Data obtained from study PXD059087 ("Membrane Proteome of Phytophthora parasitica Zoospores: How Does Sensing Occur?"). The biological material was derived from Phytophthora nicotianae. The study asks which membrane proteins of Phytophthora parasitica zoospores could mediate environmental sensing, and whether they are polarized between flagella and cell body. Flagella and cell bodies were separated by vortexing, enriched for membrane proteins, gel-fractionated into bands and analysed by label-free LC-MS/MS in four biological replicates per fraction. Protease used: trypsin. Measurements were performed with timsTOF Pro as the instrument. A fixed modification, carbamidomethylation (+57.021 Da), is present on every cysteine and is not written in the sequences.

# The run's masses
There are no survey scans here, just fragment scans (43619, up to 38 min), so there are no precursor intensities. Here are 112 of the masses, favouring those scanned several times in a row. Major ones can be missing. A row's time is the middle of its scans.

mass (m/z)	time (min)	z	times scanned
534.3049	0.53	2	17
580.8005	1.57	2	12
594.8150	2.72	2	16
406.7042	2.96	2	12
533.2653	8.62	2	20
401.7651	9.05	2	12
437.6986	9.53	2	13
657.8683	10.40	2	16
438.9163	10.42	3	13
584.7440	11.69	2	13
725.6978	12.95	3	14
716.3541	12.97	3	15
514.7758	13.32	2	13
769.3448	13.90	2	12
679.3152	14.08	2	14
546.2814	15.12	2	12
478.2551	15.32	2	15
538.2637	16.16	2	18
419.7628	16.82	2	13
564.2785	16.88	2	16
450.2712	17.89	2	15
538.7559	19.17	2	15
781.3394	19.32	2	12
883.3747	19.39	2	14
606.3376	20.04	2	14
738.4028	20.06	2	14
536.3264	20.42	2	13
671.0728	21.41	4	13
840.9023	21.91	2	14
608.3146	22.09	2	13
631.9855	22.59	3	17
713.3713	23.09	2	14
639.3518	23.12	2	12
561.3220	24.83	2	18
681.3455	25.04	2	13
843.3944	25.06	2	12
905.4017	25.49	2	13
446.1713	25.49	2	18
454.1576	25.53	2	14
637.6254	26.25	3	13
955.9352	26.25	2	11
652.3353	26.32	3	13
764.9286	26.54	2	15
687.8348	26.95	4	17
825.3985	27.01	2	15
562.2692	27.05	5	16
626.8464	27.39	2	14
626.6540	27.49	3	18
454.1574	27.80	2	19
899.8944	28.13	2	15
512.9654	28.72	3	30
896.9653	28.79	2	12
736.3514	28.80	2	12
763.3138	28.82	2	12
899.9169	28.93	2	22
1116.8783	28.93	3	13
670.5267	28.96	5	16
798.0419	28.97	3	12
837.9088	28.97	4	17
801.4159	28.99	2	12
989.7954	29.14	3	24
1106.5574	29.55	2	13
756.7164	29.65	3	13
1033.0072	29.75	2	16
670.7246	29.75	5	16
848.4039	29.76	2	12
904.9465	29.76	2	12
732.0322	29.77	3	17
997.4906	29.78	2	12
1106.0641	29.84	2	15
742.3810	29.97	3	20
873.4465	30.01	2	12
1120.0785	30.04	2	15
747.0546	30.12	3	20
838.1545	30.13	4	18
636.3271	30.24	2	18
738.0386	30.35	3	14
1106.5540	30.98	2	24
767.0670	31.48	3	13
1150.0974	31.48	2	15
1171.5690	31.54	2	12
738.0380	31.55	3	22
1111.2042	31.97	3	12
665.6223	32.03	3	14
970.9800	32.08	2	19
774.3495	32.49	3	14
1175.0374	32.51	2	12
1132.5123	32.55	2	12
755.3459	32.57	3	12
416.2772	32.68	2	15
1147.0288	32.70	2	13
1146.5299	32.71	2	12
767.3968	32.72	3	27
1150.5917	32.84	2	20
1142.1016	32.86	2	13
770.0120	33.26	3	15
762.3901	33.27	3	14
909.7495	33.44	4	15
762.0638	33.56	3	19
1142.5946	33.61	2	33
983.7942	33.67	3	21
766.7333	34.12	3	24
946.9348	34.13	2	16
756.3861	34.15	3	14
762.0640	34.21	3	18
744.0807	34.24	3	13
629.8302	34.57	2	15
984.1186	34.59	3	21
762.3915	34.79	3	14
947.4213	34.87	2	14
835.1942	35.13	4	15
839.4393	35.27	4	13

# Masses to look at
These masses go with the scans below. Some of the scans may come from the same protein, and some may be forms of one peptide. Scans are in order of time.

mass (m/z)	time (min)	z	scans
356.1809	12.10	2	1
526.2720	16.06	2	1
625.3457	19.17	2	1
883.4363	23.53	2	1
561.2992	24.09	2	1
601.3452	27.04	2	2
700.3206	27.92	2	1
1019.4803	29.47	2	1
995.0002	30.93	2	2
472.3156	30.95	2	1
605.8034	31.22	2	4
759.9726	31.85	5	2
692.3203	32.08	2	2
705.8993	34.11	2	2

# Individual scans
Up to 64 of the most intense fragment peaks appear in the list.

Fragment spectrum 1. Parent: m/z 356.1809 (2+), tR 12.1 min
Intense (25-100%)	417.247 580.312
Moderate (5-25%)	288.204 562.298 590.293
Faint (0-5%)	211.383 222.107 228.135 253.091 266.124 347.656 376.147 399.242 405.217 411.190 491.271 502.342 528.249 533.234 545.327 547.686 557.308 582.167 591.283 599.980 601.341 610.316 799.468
Proposed peptide: not identified

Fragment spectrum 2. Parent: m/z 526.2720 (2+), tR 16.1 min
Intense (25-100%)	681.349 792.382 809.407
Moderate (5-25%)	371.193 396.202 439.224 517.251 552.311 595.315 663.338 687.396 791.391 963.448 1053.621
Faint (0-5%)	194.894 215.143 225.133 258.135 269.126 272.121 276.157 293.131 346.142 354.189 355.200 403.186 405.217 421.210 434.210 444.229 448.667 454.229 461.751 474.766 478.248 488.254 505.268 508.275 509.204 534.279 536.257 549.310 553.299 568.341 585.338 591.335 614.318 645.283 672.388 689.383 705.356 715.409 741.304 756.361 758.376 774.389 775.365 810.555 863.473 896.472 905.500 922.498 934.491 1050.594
Proposed peptide: ELQELYEK
Reliability: 0.99
Annotated peaks: 215.14 a2, 276.16 y2, 371.19 b3, 396.20 y6-H2O^2, 421.21 y3-H2O, 439.22 y3, 461.75 y7^2, 552.31 y4, 595.32 b5-H2O, 663.34 y5-H2O, 681.35 y5, 758.38 b6-H2O, 791.39 y6-H2O, 792.38 y6-NH3, 809.41 y6, 922.50 y7

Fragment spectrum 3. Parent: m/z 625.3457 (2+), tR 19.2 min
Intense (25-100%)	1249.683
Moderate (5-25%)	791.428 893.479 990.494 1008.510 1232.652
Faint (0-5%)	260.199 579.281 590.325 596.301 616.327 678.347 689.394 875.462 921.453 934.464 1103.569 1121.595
Proposed peptide: KLDGFVTNDIK
Reliability: 0.99
Annotated peaks: 260.20 y2, 590.33 y5, 689.39 y6, 875.46 b8, 893.48 y8, 990.49 b9, 1008.51 y9, 1103.57 b10, 1121.60 y10, 1249.68 prec

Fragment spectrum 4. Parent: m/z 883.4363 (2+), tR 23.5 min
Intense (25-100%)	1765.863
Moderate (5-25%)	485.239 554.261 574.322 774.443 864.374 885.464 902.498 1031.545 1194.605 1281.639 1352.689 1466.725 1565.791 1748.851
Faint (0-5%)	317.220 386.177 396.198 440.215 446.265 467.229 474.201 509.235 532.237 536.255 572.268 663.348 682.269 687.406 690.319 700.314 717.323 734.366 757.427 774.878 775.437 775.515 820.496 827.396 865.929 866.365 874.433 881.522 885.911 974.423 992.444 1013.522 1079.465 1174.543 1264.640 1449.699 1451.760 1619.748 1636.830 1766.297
Proposed peptide: EAVNASYEQSLQEGIK
Reliability: 0.99
Annotated peaks: 317.22 y3, 446.27 y4, 467.23 b5-H2O, 485.24 b5, 554.26 b6-H2O, 572.27 b6, 574.32 y5, 687.41 y6, 717.32 b7-H2O, 774.44 y7, 774.88 y14-NH3^2, 864.37 b8, 874.43 prec-H2O^2, 885.46 y8-NH3, 902.50 y8, 974.42 b9-H2O, 992.44 b9, 1013.52 y9-H2O, 1031.55 y9, 1079.47 b10, 1174.54 b11-H2O, 1194.61 y10, 1281.64 y11, 1352.69 y12, 1449.70 y13-NH3, 1466.73 y13, 1565.79 y14, 1619.75 b15, 1636.83 y15, 1765.86 prec

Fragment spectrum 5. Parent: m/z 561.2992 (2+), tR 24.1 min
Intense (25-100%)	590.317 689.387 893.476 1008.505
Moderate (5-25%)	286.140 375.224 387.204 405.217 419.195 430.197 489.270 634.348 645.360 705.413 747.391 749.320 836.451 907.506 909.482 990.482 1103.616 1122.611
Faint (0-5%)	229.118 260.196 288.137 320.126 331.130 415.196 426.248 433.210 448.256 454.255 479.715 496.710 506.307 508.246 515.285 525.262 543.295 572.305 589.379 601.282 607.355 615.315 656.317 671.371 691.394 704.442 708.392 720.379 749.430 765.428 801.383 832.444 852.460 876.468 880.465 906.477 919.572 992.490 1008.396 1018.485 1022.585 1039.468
Against scan 3, the neutral mass is about 128.09 Da lighter. Recurring here: that scan's y2, y5, y6, y8 and y9.
Proposed peptide: LDGFVTNDIK
Reliability: 0.99
Annotated peaks: 229.12 b2, 260.20 y2, 286.14 b3, 320.13 internal DGF, 375.22 y3, 405.22 a4, 415.20 b4-H2O, 419.20 internal DGFV, 430.20 internal VTND, 433.21 b4, 489.27 y4, 572.31 y5-H2O, 590.32 y5, 615.32 b6-H2O, 671.37 y6-H2O, 689.39 y6, 836.45 y7, 893.48 y8, 990.48 y9-H2O, 1008.51 y9
Looks chimeric with: VIGSGTFSVVR (2+, m/z 561.32): 515.29 b6, 607.36 y5, 765.43 y7, 852.46 y8, 909.48 y9

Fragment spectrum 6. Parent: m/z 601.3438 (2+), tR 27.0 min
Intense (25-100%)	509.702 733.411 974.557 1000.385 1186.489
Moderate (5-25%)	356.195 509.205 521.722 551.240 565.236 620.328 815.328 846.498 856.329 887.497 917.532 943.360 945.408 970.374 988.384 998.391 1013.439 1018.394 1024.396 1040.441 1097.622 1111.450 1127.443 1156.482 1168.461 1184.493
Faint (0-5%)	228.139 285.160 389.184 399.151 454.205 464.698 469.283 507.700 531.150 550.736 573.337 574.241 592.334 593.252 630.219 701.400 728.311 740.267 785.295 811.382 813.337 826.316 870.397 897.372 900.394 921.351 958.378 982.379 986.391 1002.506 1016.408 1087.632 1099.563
Proposed peptide: NIGAIIITGSDK
Reliability: 0.99
Annotated peaks: 228.14 b2, 285.16 b3, 356.20 b4, 469.28 b5, 592.33 prec-H2O^2, 620.33 y6, 733.41 y7, 846.50 y8, 917.53 y9, 974.56 y10, 1087.63 y11

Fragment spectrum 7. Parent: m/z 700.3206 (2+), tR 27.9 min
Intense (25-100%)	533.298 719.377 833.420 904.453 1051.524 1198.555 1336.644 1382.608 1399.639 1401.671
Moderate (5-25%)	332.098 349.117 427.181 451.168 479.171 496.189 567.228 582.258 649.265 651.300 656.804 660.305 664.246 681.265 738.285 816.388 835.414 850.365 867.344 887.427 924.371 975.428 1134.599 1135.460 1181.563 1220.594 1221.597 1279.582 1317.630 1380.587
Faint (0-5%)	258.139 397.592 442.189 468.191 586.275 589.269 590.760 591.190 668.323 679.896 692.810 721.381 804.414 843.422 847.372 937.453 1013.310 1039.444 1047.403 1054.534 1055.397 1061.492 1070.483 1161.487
Proposed peptide: SNM(+15.99)FANWGDITK
Reliability: 0.99
Annotated peaks: 349.12 b3, 468.19 a4, 496.19 b4, 533.30 y5, 567.23 b5, 656.80 y11^2, 664.25 b6-NH3, 668.32 prec-CH4SO^2, 681.27 b6, 719.38 y6, 816.39 y7-NH3, 833.42 y7, 867.34 b7, 887.43 y8-NH3, 904.45 y8, 924.37 b8, 1051.52 y9, 1135.46 b10-NH3, 1198.56 y10, 1399.64 prec

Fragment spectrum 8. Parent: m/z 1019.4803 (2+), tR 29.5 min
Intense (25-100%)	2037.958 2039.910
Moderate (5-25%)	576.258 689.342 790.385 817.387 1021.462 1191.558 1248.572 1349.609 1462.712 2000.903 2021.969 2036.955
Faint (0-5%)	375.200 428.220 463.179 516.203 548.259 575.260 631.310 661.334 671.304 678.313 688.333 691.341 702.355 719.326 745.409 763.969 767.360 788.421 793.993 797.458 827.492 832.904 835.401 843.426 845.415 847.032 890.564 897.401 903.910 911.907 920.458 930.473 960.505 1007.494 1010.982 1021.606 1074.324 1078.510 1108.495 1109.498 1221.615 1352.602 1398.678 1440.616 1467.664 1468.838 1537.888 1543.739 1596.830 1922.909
Proposed peptide: AMEMILTGNM(+15.99)IDAQQAER
Reliability: 0.99
Annotated peaks: 375.20 y3, 428.22 internal IDAQ, 463.18 b4, 548.26 a5, 576.26 b5, 631.31 y5, 689.34 b6, 702.36 y6, 790.39 b7, 817.39 y7, 845.42 y15-NH3^2, 930.47 y8, 1010.98 prec-NH3^2, 1108.50 b10, 1109.50 b10 isotope, 1191.56 y10, 1248.57 y11, 1349.61 y12, 1462.71 y13, 2037.96 prec

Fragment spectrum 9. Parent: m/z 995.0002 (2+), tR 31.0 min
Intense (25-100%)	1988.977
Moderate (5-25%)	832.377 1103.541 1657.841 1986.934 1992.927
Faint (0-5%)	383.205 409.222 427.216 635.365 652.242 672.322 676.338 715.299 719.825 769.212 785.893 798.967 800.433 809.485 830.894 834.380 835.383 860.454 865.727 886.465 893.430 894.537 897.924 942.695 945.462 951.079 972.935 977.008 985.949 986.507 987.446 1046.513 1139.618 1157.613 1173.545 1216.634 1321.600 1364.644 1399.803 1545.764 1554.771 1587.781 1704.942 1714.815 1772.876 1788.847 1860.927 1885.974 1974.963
Proposed peptide: FGQPEITLGTIPGCGGTQR
Reliability: 0.90
Annotated peaks: 672.32 b6, 832.38 y8, 886.47 b8, 945.46 y9, 1046.51 y10, 1103.54 y11, 1139.62 b11-H2O, 1157.61 b11, 1216.63 y12

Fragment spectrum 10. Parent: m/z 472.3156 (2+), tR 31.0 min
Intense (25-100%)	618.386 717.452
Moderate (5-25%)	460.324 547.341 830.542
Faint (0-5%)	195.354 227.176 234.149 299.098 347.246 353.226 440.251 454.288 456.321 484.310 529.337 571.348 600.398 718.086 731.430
Proposed peptide: LIVASLLSK
Reliability: 0.95
Annotated peaks: 227.18 b2, 234.15 y2, 456.32 a5, 484.31 b5, 529.34 y5-H2O, 547.34 y5, 618.39 y6, 717.45 y7, 830.54 y8

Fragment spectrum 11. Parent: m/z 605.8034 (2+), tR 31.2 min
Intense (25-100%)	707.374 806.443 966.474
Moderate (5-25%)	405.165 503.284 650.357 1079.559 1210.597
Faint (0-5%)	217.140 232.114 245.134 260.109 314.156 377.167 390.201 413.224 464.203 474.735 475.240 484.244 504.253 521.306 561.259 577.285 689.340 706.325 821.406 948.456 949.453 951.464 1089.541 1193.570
Proposed peptide: not identified

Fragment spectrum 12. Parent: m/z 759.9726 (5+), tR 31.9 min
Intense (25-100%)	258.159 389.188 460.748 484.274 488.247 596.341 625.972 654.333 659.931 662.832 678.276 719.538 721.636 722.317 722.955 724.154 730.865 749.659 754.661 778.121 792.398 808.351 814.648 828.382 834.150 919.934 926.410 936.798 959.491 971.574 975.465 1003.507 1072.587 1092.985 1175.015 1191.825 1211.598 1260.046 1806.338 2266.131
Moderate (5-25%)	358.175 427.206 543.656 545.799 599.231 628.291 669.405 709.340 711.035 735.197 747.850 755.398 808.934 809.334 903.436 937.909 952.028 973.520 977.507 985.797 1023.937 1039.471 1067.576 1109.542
Proposed peptide: no confident match

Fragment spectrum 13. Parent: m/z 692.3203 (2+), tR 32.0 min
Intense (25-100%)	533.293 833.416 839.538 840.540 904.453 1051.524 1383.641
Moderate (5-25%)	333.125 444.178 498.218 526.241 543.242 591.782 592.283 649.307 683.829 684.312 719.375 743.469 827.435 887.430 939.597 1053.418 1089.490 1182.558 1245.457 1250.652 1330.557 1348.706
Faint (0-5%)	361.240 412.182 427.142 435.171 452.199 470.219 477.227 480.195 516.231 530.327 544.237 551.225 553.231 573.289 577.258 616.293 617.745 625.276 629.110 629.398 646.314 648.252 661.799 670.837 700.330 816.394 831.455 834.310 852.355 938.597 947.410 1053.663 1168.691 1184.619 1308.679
Compared with scan 7, the neutral mass is about 16.00 Da lighter. Shared peaks include that scan's y5, y6, y7, y8 and y9. Moved by the same mass: that scan's b3 to 333.13, b4 to 480.20, b5 to 551.23, y10 to 1182.56.
Proposed peptide: SNMFANWGDITK
Reliability: 0.99
Annotated peaks: 333.13 b3, 361.24 y3, 452.20 a4, 480.20 b4, 533.29 y5, 551.23 b5, 591.78 y10^2, 648.25 b6-NH3, 719.38 y6, 816.39 y7-NH3, 833.42 y7, 834.31 b7-NH3, 887.43 y8-NH3, 904.45 y8, 1051.52 y9, 1182.56 y10, 1383.64 prec
Looks chimeric with: DVDNVPIVLVGNK (2+, m/z 691.39): 530.33 y5, 543.24 b5, 629.40 y6, 839.54 y8

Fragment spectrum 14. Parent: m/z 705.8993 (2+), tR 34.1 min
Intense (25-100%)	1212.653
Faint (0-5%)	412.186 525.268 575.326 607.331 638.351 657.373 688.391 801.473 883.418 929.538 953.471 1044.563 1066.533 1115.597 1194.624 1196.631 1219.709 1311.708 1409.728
Proposed peptide: VVPADQLLDEALK
Reliability: 0.99
Annotated peaks: 412.19 internal PADQ, 525.27 internal PADQL, 638.35 internal PADQLL, 688.39 y6, 801.47 y7, 929.54 y8, 1044.56 y9, 1115.60 y10, 1194.62 y11-H2O, 1212.65 y11, 1311.71 y12

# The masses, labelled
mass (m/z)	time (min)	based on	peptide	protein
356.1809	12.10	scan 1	unlabelled	-
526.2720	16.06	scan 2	ELQELYEK	Glutathione peroxidase (W2N3P5)
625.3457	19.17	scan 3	KLDGFVTNDIK	Glutathione peroxidase (W2N3P5)
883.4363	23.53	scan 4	EAVNASYEQSLQEGIK	Probable enoyl-CoA hydratase, mitochondrial (W2NMN3)
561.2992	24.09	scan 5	LDGFVTNDIK	Glutathione peroxidase (W2N3P5)
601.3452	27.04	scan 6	NIGAIIITGSDK	Probable enoyl-CoA hydratase, mitochondrial (W2NMN3)
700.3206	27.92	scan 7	SNM(+15.99)FANWGDITK	Probable enoyl-CoA hydratase, mitochondrial (W2NMN3)
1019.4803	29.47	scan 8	AMEMILTGNM(+15.99)IDAQQAER	Probable enoyl-CoA hydratase, mitochondrial (W2NMN3)
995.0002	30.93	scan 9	FGQPEITLGTIPGCGGTQR	Probable enoyl-CoA hydratase, mitochondrial (W2NMN3)
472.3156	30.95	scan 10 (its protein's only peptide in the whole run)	LIVASLLSK	Cytochrome P450 86A2 (A0A0W8BZP8) (rests on one peptide)
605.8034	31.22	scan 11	unlabelled	-
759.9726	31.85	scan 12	unlabelled	-
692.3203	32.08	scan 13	SNMFANWGDITK	Probable enoyl-CoA hydratase, mitochondrial (W2NMN3)
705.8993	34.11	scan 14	VVPADQLLDEALK	Probable enoyl-CoA hydratase, mitochondrial (W2NMN3)

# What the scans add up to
- Scans 2, 3 and 5: 3 peptides of Glutathione peroxidase (AM587_10013176, W2N3P5). These scans cover residues 67-74 and 136-146 of its 206 residues.
- Scans 4, 6, 7, 8, 9, 13 and 14: 6 peptides of Probable enoyl-CoA hydratase, mitochondrial (L914_06592, W2NMN3). These scans cover residues 152-163, 185-196, 231-249, 259-276, 283-295 and 313-328 of its 361 residues.